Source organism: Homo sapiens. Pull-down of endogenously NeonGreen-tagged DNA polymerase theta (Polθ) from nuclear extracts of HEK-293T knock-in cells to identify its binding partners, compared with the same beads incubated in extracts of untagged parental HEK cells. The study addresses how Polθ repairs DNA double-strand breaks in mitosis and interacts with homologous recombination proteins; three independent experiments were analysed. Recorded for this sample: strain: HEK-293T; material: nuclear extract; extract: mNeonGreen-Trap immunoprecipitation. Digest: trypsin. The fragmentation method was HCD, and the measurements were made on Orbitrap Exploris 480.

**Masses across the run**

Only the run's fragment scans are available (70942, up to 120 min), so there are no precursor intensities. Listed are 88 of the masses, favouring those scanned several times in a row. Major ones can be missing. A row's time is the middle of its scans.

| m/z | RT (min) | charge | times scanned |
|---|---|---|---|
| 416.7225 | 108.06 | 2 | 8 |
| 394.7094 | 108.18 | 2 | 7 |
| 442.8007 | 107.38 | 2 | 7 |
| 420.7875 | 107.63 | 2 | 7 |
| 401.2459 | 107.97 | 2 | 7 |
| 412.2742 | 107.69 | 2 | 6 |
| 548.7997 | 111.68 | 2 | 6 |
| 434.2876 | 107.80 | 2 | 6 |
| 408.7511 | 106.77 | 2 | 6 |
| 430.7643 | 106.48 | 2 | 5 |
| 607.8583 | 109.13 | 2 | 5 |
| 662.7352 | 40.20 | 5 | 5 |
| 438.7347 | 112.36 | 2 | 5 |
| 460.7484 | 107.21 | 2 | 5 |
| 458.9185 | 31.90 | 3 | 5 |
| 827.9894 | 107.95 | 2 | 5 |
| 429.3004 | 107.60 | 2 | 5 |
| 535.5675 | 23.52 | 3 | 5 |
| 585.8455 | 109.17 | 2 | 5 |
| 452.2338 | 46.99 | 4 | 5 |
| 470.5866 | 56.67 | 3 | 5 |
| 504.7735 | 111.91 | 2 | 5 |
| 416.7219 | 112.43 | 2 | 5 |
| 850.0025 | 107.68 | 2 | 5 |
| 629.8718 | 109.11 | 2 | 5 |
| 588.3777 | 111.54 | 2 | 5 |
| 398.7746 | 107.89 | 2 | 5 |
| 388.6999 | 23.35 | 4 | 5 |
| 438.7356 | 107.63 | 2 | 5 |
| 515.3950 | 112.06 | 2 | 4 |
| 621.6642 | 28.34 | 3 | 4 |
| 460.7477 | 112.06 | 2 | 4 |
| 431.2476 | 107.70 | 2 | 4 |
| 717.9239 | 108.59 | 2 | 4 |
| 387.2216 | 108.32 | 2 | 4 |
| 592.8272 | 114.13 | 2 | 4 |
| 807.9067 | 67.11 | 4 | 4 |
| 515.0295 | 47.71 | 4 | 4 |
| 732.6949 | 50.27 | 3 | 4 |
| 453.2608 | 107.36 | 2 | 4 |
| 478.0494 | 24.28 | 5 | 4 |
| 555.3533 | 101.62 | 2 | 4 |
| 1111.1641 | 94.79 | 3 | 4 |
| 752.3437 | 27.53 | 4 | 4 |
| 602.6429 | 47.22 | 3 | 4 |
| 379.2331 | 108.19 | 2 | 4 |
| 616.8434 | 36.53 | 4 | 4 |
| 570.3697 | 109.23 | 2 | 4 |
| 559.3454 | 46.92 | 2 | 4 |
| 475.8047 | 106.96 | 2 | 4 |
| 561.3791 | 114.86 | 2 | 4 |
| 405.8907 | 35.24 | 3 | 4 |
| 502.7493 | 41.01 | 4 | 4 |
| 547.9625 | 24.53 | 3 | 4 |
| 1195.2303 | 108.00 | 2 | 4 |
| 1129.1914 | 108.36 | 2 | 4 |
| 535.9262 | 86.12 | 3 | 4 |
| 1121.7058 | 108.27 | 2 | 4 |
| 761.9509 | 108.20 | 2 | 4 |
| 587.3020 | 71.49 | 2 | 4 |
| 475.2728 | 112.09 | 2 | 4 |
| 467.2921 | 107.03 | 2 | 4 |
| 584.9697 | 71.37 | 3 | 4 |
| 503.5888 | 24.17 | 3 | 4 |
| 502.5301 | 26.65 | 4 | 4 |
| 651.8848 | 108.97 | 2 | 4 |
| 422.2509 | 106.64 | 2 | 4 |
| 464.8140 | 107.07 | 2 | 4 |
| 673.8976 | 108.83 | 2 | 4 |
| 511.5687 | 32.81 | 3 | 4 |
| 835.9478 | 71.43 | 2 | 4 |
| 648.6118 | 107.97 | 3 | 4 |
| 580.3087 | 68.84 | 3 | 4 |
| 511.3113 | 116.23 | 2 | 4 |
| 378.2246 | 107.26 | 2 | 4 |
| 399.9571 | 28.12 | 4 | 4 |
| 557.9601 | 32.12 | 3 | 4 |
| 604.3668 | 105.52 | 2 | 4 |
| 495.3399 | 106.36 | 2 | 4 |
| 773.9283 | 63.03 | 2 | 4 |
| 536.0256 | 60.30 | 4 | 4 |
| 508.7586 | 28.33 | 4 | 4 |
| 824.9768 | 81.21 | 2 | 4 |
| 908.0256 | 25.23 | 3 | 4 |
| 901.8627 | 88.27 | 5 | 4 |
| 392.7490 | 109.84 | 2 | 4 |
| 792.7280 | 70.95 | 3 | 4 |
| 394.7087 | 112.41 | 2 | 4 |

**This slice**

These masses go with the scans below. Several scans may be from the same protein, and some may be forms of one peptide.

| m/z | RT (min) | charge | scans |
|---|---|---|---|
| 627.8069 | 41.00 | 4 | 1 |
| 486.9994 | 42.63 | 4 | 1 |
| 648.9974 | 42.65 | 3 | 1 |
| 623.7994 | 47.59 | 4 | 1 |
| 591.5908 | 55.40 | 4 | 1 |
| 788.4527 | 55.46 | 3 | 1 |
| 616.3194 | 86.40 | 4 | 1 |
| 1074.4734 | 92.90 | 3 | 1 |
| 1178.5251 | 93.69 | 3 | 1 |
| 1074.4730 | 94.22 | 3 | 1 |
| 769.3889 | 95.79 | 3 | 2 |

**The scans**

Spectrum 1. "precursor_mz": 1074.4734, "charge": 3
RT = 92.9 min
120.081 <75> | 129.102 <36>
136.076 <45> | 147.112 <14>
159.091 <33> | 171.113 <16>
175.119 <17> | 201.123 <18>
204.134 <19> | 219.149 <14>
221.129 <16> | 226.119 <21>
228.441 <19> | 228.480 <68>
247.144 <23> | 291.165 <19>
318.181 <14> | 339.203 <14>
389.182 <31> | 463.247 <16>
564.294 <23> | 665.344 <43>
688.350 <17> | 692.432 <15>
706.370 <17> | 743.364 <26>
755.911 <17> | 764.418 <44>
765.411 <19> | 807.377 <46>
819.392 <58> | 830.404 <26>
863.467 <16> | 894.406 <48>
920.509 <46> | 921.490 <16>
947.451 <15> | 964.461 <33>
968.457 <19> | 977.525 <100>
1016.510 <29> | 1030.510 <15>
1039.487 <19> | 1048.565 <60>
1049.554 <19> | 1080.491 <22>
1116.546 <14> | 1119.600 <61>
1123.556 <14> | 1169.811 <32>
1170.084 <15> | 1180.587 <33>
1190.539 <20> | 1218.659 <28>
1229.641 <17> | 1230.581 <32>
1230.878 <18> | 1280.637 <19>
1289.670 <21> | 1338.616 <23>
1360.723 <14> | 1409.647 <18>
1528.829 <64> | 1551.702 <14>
Sequence: VFAWGMGTNYQLGTGQDEDAWSPVEM[Oxidation]MGK
Confidence in the match: 0.55
Other possibilities: VFAWGMGTNYQLGTGQDEDAWSPVEMM[Oxidation]GK 0.35
Source protein: Regulator of chromosome condensation (RCC1, P18754)
Peak annotations (top candidate):
imm(F): 120.081
y1-H2O+: 129.102
imm(Y): 136.076
y1+: 147.112
imm(W): 159.091
y2+: 204.134
a2+: 219.149
b2+: 247.144
b3+: 318.181
y7+: 807.377
y8-CH4SO+: 830.404
y8+: 894.406
y9+: 1080.491

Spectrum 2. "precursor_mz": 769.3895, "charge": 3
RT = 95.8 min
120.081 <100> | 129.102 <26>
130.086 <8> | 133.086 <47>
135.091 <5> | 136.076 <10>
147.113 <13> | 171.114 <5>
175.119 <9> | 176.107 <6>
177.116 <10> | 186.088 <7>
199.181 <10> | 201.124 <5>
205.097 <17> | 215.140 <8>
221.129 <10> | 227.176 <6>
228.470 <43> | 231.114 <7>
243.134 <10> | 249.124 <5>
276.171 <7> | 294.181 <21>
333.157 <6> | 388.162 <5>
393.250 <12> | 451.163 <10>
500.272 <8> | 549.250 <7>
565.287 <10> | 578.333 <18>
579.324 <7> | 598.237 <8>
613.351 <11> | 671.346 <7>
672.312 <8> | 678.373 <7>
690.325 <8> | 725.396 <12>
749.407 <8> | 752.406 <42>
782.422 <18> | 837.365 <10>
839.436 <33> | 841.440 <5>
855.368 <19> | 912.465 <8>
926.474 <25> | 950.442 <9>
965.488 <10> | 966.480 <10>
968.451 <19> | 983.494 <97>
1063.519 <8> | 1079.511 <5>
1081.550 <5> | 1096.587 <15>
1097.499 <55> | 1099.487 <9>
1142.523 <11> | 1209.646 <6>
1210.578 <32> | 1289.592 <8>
Sequence: FGMDFKEIELIGSGGFGQVFK
Confidence in the match: 0.99
Other possibilities: none
Source protein: Interferon-induced, double-stranded RNA-activated protein kinase (EIF2AK2, P19525)
Peak annotations:
imm(F): 120.081
y1-H2O+: 129.102
y1-NH3+: 130.086
y1+: 147.113
int(IG): 171.114
int(GQ): 186.088
int(LI-CO): 199.181
b2+: 205.097
int(EI-CO): 215.140
int(LI): 227.176
int(EI): 243.134
y2-H2O+: 276.171
y2+: 294.181
int(FGQ): 333.157
y3+: 393.250
b4+: 451.163
int(KEIE): 500.272
b9++: 549.250
y5+: 578.333
b5+: 598.237
y6+: 725.396
y7+: 782.422
b7-H2O+: 837.365
y8+: 839.436
b7+: 855.368
y9+: 926.474
b8-H2O+: 950.442
y10-H2O+: 965.488
y10-NH3+: 966.480
b8+: 968.451
y10+: 983.494
y11+: 1096.587
b9+: 1097.499
y12+: 1209.646
b10+: 1210.578

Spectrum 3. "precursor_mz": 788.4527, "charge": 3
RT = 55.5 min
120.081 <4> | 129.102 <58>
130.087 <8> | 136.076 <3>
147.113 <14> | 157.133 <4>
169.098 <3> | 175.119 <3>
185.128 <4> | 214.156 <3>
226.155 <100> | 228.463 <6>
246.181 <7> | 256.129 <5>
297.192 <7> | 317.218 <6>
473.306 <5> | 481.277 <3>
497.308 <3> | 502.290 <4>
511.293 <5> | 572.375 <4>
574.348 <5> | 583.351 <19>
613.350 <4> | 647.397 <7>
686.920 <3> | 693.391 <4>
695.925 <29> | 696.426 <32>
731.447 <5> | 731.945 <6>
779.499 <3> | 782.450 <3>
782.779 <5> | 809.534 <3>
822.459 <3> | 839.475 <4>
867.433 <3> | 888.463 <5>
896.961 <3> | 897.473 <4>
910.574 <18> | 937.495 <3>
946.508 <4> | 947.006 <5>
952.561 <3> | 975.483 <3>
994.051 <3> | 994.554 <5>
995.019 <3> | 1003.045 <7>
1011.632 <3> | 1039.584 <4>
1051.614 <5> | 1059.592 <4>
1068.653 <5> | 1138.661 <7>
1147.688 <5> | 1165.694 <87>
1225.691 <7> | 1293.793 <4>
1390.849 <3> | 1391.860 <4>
Sequence: QLENRVVLSVSSGGQHTVLLVK
Confidence in the match: 0.99
Other possibilities: none
Source protein: Regulator of chromosome condensation (RCC1, P18754)
Peak annotations:
y1-H2O+: 129.102
y1-NH3+: 130.087
y1+: 147.113
a2+: 214.156
y2+: 246.181
b9-H2O++: 511.293
b11++: 613.350
prec-H2O+++: 782.450
prec-NH3+++: 782.779
y7+: 809.534
b7-NH3+: 822.459
b7+: 839.475
b17-NH3++: 888.463
b17++: 896.961
b18-H2O++: 937.495
b18++: 946.508
b18++ iso1: 947.006
b8+: 952.561
b19-H2O++: 994.051
b19-H2O++ iso1: 994.554
b19++: 1003.045
b9+: 1039.584
y10+: 1051.614
b20++: 1059.592
b10+: 1138.661
b11+: 1225.691

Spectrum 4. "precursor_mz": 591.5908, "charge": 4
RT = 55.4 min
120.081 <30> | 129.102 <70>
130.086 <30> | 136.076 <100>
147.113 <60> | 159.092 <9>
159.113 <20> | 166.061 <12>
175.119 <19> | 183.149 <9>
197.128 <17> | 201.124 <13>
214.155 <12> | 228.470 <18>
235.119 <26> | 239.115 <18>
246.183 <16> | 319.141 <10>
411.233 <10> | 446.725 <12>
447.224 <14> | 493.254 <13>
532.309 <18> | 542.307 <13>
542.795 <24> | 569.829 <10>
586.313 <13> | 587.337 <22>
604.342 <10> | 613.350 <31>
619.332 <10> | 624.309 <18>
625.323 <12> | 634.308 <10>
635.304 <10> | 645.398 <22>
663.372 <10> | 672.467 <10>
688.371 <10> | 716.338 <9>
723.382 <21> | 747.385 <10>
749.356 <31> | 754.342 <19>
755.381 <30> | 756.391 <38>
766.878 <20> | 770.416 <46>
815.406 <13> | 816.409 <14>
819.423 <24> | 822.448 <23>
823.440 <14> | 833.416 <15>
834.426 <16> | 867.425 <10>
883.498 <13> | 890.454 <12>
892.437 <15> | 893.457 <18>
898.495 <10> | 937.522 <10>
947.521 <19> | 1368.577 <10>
Same neutral mass as scan 3, in a different charge state and at about the same time. Shared peaks include scan 3's b11++, y1+ and y2+.
Sequence: QLENRVVLSVSSGGQHTVLLVK
Confidence in the match: 0.60
Other possibilities: none
Source protein: Regulator of chromosome condensation (RCC1, P18754), if the peptide is right
Peak annotations:
y1-H2O+: 129.102
y1-NH3+: 130.086
y1+: 147.113
a2+: 214.155
y2+: 246.183
b7-H2O++: 411.233
b10++: 569.829
prec-NH3++++: 587.337
b11-H2O++: 604.342
b11++: 613.350
b5-NH3+: 624.309
y6+: 672.467
b6-NH3+: 723.382
b7-NH3+: 822.448

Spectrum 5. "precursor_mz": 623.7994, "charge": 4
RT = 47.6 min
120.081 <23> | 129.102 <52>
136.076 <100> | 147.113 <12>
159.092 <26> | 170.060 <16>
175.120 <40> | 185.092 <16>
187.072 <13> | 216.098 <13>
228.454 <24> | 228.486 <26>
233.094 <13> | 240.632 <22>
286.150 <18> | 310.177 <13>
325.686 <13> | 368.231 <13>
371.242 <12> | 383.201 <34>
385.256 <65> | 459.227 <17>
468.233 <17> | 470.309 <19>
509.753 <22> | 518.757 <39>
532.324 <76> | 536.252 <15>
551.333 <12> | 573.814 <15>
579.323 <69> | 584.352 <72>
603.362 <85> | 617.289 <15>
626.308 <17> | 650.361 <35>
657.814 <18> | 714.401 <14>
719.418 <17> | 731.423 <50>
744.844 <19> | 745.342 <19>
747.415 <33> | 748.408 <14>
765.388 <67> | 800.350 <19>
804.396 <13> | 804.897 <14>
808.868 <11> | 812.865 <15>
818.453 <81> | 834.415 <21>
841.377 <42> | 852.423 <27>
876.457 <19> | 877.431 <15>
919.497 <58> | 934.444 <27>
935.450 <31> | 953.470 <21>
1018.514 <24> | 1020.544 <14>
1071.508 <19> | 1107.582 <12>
Sequence: RLTVNYEQCASGVHGPEGFHYK
Confidence in the match: 0.99
Other possibilities: none
Source protein: Interferon-induced, double-stranded RNA-activated protein kinase (EIF2AK2, P19525)
Peak annotations:
imm(F): 120.081
y1-H2O+: 129.102
imm(Y): 136.076
y1+: 147.113
int(ASG): 216.098
y2+: 310.177
b3+: 371.242
b4+: 470.309
y9++: 536.252
b5+: 584.352
y12++: 657.814
a6+: 719.418
y14++: 744.844
y14++ iso1: 745.342
b6+: 747.415
y15-NH3++: 800.350
y15++: 808.868
b7+: 876.457
y7+: 877.431
y8+: 934.444
y8+ iso1: 935.450
y9+: 1071.508

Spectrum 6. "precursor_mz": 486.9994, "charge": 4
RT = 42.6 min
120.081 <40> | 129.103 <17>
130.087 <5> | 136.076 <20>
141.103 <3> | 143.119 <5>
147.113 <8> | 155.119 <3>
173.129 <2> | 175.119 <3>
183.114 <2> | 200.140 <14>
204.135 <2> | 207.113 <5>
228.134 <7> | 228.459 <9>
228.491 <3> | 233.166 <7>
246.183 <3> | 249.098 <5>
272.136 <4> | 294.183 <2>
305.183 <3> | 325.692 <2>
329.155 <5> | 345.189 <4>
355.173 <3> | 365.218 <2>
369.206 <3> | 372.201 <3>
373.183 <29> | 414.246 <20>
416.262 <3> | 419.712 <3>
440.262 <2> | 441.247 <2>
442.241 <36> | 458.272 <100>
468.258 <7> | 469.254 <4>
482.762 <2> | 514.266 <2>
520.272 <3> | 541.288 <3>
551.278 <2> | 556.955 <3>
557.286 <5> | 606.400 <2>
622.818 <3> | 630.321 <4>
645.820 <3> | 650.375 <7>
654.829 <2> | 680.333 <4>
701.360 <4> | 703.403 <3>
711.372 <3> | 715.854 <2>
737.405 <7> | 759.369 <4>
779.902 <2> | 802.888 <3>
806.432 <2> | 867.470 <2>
Sequence: NILSSADYVERGQEHVK
Confidence in the match: 0.99
Other possibilities: none
Source protein: Syntaxin-4 (STX4, Q12846)
Peak annotations:
y1-H2O+: 129.103
y1-NH3+: 130.087
imm(Y): 136.076
y1+: 147.113
a2+: 200.140
b2+: 228.134
y2+: 246.183
y9++: 541.288
y10++: 622.818
y11++: 680.333
b7+: 701.360
y12++: 715.854
y13++: 759.369
y14++: 802.888
Probable co-eluting peptide: FIQHLDLIEHASTHTGK/4 at m/z 487.51, with y2+ 204.135, y3+ 305.183, y4+ 442.241, y6+ 630.321, b7+ 867.470

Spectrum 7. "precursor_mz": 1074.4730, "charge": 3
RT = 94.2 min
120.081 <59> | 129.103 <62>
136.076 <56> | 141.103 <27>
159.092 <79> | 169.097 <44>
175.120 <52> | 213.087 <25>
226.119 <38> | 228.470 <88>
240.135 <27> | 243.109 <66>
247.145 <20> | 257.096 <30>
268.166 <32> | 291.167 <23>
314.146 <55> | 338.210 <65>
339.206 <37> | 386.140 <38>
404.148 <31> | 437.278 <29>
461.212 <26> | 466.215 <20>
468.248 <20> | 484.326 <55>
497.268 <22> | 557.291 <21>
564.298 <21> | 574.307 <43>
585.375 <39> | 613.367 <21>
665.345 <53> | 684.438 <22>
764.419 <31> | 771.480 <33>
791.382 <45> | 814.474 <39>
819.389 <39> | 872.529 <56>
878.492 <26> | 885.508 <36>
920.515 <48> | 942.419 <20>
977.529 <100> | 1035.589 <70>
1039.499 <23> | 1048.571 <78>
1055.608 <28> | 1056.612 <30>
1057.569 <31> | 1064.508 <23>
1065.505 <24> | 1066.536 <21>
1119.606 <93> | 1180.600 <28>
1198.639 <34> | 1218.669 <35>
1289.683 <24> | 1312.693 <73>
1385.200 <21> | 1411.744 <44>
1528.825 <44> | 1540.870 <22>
Sequence: VFAWGM[Oxidation]GTNYQLGTGQDEDAWSPVEMMGK
Confidence in the match: 0.60
Other possibilities: none
Source protein: Regulator of chromosome condensation (RCC1, P18754), if the peptide is right
Peak annotations:
imm(F): 120.081
y1-H2O+: 129.103
imm(Y): 136.076
imm(W): 159.092
b2+: 247.145
y4+: 466.215
y7+: 791.382
y9+: 1064.508
y9+ iso1: 1065.505

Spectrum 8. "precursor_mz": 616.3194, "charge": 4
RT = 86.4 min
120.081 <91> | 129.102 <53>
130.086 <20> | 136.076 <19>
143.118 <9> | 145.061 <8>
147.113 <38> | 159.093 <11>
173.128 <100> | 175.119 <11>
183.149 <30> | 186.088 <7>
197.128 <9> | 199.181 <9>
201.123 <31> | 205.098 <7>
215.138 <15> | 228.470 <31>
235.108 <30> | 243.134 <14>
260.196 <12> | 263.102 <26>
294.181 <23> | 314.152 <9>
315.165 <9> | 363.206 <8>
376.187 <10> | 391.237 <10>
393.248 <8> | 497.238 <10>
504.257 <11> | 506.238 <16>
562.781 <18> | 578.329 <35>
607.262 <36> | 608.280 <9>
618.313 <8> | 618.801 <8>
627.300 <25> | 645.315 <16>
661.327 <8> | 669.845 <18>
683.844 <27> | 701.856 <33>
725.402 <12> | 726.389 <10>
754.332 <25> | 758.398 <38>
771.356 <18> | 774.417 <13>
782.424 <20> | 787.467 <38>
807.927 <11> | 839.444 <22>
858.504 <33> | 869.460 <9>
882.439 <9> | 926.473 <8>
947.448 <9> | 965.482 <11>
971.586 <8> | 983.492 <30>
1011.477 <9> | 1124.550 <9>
Against scan 2, this peptide measures about 156.10 Da heavier. Shared peaks include that scan's y2+, y3+, y5+, y6+, y7+, y8+, y9+ and y10+. Moved by the same mass, divided by the ion's charge: that scan's b4+ to 607.262 (b5+ here), b5+ to 754.332 (b6+ here), b7+ to 1011.477 (b8+ here), b8+ to 1124.550 (b9+ here), b9++ to 627.300 (b10++ here).
Sequence: RFGMDFKEIELIGSGGFGQVFK
Confidence in the match: 0.99
Other possibilities: none
Source protein: Interferon-induced, double-stranded RNA-activated protein kinase (EIF2AK2, P19525)
Peak annotations:
imm(F): 120.081
y1-H2O+: 129.102
y1-NH3+: 130.086
int(GS): 145.061
y1+: 147.113
int(GQ): 186.088
y3++: 197.128
int(FG): 205.098
int(EI-CO): 215.138
int(DF-CO): 235.108
int(EI): 243.134
int(DF): 263.102
y2+: 294.181
int(IGSG): 315.165
y6++: 363.206
y3+: 393.248
b8-H2O++: 497.238
b8++: 506.238
b9++: 562.781
y5+: 578.329
b5+: 607.262
b10++: 627.300
y13++: 669.845
b11++: 683.844
y6+: 725.402
y14++: 726.389
b6+: 754.332
y7+: 782.424
y8+: 839.444
b7+: 882.439
y9+: 926.473
y10-H2O+: 965.482
y10+: 983.492
b8+: 1011.477
b9+: 1124.550

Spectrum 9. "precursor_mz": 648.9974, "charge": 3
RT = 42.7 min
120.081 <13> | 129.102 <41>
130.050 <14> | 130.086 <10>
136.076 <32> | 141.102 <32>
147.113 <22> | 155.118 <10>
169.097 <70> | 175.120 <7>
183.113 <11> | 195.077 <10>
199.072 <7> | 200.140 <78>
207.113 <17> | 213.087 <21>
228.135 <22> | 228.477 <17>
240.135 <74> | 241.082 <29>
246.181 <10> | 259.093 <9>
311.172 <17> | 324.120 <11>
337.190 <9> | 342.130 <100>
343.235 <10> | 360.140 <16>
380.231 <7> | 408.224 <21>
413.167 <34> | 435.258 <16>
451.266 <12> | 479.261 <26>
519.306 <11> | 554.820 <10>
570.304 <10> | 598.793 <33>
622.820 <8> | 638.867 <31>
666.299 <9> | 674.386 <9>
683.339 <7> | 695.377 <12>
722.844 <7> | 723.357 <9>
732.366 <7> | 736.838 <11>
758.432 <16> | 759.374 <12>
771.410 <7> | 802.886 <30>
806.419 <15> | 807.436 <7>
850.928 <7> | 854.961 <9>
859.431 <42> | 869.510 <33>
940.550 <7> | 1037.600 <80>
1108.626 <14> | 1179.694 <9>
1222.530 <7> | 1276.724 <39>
The same neutral mass as scan 6, at another charge and at about the same time. The peaks in common include scan 6's b2+, y1+, y2+, y10++, y13++ and y14++.
Sequence: NILSSADYVERGQEHVK
Confidence in the match: 0.90
Other possibilities: none
Source protein: Syntaxin-4 (STX4, Q12846)
Peak annotations:
y1-H2O+: 129.102
y1-NH3+: 130.086
imm(Y): 136.076
y1+: 147.113
a2+: 200.140
b2+: 228.135
y2+: 246.181
y10++: 622.820
b7-H2O+: 683.339
y13++: 759.374
y14++: 802.886
y15++: 859.431

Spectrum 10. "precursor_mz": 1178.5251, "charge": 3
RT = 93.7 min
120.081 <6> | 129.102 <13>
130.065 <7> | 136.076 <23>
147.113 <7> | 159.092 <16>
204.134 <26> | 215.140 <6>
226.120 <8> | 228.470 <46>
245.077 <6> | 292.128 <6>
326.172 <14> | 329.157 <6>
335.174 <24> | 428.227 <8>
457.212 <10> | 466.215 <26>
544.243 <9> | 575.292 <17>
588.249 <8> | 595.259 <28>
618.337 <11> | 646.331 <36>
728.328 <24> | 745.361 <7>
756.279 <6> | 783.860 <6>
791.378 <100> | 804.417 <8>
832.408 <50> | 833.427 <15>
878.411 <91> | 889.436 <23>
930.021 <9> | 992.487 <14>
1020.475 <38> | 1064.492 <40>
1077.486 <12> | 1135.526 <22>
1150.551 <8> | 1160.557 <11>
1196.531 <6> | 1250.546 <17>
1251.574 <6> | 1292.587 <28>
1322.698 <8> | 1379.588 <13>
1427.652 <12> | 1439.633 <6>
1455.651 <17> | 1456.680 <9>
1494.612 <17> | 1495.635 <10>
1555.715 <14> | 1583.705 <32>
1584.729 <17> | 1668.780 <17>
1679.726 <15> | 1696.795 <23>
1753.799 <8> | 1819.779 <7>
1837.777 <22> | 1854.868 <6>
Sequence: DGRVFAWGMGTNYQLGTGQDEDAWSPVEMMGK
Confidence in the match: 0.99
Other possibilities: none
Source protein: Regulator of chromosome condensation (RCC1, P18754)
Peak annotations:
imm(F): 120.081
y1-H2O+: 129.102
imm(Y): 136.076
y1+: 147.113
imm(W): 159.092
y2+: 204.134
int(DE): 245.077
int(YQ): 292.128
int(PVE): 326.172
b3+: 329.157
y3+: 335.174
b4+: 428.227
int(PVEM): 457.212
y4+: 466.215
b5+: 575.292
int(PVEMM): 588.249
y5+: 595.259
a6+: 618.337
b6+: 646.331
b13++: 728.328
y7+: 791.378
a7+: 804.417
b7+: 832.408
y8+: 878.411
b8+: 889.436
b9+: 1020.475
y9+: 1064.492
b10+: 1077.486
y10+: 1135.526
y11+: 1250.546
b12+: 1292.587
y12+: 1379.588
a13+: 1427.652
b13+: 1455.651
y13+: 1494.612
a14+: 1555.715
b14+: 1583.705
y15+: 1679.726
b15+: 1696.795
b16+: 1753.799
y17-H2O+: 1819.779
y17+: 1837.777
b17+: 1854.868

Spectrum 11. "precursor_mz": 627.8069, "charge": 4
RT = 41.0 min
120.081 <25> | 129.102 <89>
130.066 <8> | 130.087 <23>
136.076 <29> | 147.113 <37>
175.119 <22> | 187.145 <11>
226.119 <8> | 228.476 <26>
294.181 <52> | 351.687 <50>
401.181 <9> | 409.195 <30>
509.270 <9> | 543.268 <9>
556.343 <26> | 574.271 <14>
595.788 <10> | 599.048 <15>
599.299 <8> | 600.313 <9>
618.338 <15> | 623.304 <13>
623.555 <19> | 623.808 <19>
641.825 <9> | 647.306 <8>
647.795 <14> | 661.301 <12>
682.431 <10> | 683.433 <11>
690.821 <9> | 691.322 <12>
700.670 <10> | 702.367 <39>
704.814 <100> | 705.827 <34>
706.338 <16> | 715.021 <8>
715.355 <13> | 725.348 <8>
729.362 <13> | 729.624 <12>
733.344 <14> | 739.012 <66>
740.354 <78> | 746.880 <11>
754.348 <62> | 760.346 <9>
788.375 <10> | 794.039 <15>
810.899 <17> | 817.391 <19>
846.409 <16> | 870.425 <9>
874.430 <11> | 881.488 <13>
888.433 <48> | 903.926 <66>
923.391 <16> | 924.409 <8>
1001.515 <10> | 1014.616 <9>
Sequence: unassigned

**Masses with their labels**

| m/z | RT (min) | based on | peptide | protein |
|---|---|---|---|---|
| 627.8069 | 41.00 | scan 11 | unassigned | - |
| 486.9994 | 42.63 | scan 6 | NILSSADYVERGQEHVK | STX4 |
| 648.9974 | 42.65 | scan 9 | NILSSADYVERGQEHVK | STX4 |
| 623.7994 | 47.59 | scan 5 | RLTVNYEQCASGVHGPEGFHYK | EIF2AK2 |
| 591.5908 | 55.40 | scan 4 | QLENRVVLSVSSGGQHTVLLVK (uncertain) | RCC1, if the peptide is right |
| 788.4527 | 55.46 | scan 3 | QLENRVVLSVSSGGQHTVLLVK | RCC1 |
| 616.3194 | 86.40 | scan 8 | RFGMDFKEIELIGSGGFGQVFK | EIF2AK2 |
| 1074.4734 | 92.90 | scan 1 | VFAWGMGTNYQLGTGQDEDAWSPVEM[Oxidation]MGK (site uncertain) | RCC1 |
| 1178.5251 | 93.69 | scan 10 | DGRVFAWGMGTNYQLGTGQDEDAWSPVEMMGK | RCC1 |
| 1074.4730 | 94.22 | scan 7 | VFAWGM[Oxidation]GTNYQLGTGQDEDAWSPVEMMGK (uncertain) | RCC1, if the peptide is right |
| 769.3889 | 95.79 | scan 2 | FGMDFKEIELIGSGGFGQVFK | EIF2AK2 |

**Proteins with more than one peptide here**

- Scans 1, 3 and 10: 3 peptides of Regulator of chromosome condensation (RCC1, P18754). These scans cover residues 363-416 of its 421 residues. Scans 4 and 7 may belong here too.
- Scans 2, 5 and 8: 3 peptides of Interferon-induced, double-stranded RNA-activated protein kinase (EIF2AK2, P19525). These scans cover residues 113-134 and 262-283 of its 551 residues.